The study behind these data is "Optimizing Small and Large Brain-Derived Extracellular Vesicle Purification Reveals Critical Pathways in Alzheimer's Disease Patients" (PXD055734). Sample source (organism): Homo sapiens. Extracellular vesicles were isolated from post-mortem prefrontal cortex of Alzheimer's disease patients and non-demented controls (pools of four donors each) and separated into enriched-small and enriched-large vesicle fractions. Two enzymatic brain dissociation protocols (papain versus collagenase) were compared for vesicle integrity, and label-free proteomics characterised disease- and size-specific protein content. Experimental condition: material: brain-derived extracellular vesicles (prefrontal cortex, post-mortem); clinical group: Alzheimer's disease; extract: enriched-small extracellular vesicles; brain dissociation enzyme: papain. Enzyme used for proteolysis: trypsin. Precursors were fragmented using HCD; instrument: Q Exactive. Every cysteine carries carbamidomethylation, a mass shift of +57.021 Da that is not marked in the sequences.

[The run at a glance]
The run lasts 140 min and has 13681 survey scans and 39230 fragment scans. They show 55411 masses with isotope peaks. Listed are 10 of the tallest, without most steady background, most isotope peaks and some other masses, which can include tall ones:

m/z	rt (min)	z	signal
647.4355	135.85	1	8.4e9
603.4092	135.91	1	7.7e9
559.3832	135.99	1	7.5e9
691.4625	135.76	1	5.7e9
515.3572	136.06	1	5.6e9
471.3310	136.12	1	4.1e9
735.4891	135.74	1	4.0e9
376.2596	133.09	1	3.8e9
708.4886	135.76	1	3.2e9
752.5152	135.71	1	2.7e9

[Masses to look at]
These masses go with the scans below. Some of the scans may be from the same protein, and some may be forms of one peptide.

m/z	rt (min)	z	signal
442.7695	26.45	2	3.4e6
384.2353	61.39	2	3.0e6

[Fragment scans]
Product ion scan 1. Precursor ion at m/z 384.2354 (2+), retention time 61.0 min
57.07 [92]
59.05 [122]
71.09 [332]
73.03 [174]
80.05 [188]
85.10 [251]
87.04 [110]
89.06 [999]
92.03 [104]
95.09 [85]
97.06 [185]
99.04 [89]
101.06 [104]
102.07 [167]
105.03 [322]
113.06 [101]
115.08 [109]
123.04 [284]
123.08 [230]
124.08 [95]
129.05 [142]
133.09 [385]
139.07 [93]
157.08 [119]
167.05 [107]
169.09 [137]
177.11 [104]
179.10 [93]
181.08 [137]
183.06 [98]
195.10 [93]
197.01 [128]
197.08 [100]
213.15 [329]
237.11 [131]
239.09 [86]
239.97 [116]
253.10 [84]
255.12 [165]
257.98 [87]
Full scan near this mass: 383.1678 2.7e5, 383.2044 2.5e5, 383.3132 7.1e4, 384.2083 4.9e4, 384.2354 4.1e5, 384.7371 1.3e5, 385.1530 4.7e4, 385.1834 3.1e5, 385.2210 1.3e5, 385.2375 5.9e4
Fragment matches: none made
Ranking:
1. HGKAAKR: 0.60
2. anything else: 0.40
Source protein: PR domain zinc finger protein 15 (PRDM15, P57071), if the peptide is right

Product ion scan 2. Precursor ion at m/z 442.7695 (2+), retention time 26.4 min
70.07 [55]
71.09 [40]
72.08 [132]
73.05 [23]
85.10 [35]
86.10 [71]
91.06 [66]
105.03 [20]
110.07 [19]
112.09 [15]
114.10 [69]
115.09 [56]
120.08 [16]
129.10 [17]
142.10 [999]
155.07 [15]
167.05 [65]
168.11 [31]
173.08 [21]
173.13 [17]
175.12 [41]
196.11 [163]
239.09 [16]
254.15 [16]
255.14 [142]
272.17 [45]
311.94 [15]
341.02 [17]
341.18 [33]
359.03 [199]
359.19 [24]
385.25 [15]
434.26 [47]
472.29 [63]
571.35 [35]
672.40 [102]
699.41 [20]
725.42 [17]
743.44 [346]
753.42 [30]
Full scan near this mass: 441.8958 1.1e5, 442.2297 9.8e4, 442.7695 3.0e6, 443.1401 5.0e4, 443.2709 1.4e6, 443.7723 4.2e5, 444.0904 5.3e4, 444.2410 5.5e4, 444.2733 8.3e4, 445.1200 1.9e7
Fragment matches:
ion	m/z
y1+	175.12
y2+	272.17
y3+	385.25
y2-NH3+	255.14
parent-NH3++	434.26
Imm-P	70.07
Imm-V	72.08
Imm-L/I	86.10
Imm-R-NH3	112.09
Ranking:
1. QVSKGLPR: 0.65
2. NKEKIPR: 0.20
Source protein: Conserved oligomeric Golgi complex subunit 7 (COG7, P83436), if the peptide is right

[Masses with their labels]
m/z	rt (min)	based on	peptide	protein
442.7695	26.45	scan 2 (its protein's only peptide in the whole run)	QVSKGLPR (uncertain)	COG7, if the peptide is right (rests on one peptide)
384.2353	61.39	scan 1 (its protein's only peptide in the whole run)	HGKAAKR (uncertain)	PRDM15, if the peptide is right (rests on one peptide)